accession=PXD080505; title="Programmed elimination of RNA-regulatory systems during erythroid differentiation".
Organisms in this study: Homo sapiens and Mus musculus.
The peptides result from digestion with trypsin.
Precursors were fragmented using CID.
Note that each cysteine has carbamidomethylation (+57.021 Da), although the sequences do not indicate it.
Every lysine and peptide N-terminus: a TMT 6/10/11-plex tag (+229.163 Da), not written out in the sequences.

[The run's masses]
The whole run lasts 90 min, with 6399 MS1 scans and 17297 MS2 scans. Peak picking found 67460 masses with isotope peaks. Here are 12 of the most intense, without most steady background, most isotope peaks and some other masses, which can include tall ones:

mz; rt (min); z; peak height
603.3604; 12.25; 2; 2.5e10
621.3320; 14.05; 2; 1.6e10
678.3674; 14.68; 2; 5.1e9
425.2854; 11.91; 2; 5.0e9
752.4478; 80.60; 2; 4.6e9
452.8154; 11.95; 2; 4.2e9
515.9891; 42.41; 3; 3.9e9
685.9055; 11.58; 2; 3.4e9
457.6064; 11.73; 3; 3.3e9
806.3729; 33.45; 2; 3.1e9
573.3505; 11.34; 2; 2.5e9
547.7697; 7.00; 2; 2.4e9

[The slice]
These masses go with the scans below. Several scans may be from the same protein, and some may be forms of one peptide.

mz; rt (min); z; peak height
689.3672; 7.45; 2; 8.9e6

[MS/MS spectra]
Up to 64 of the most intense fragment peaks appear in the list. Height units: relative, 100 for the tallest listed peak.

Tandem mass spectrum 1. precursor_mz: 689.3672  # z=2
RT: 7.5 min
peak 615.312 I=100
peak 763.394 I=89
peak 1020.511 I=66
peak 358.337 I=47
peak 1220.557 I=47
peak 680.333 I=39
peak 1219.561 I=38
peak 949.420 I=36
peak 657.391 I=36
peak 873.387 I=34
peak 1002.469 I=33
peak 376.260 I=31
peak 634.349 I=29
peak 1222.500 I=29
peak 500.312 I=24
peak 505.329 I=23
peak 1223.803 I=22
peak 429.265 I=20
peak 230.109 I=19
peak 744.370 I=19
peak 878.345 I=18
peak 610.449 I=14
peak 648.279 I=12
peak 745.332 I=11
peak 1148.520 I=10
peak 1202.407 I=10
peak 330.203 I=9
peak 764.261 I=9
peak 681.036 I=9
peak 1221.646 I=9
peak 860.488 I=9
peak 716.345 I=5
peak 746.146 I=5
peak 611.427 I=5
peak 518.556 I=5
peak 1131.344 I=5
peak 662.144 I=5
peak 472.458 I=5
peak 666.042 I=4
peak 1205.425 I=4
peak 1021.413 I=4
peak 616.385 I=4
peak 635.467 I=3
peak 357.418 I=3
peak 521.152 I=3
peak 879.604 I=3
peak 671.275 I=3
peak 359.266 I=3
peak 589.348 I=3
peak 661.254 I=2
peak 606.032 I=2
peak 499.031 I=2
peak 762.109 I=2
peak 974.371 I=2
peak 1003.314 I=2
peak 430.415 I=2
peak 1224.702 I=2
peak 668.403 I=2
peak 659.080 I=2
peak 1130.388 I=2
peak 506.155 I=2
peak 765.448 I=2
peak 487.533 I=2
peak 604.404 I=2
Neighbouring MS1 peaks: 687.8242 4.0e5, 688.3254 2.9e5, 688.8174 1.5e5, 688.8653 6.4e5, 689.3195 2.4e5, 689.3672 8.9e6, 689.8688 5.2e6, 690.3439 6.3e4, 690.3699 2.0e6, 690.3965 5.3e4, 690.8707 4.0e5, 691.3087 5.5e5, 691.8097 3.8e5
Peaks accounted for: [(505.329, "y2 +EK"), (634.349, "y3 +E"), (763.394, "y4 +E"), (1020.511, "y7 +AAD"), (429.265, "b2 +QA"), (500.312, "b3 +A"), (615.312, "b4 +D"), (744.370, "b5 +E"), (873.387, "b6 +E"), (1002.469, "b7 +E")]
Peptide candidates: {"QAADEEEK": 0.99}
Protein: Protein PRRC2A (Prrc2a, Q7TSC1)

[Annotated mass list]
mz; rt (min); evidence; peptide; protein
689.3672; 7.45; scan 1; QAADEEEK; Prrc2a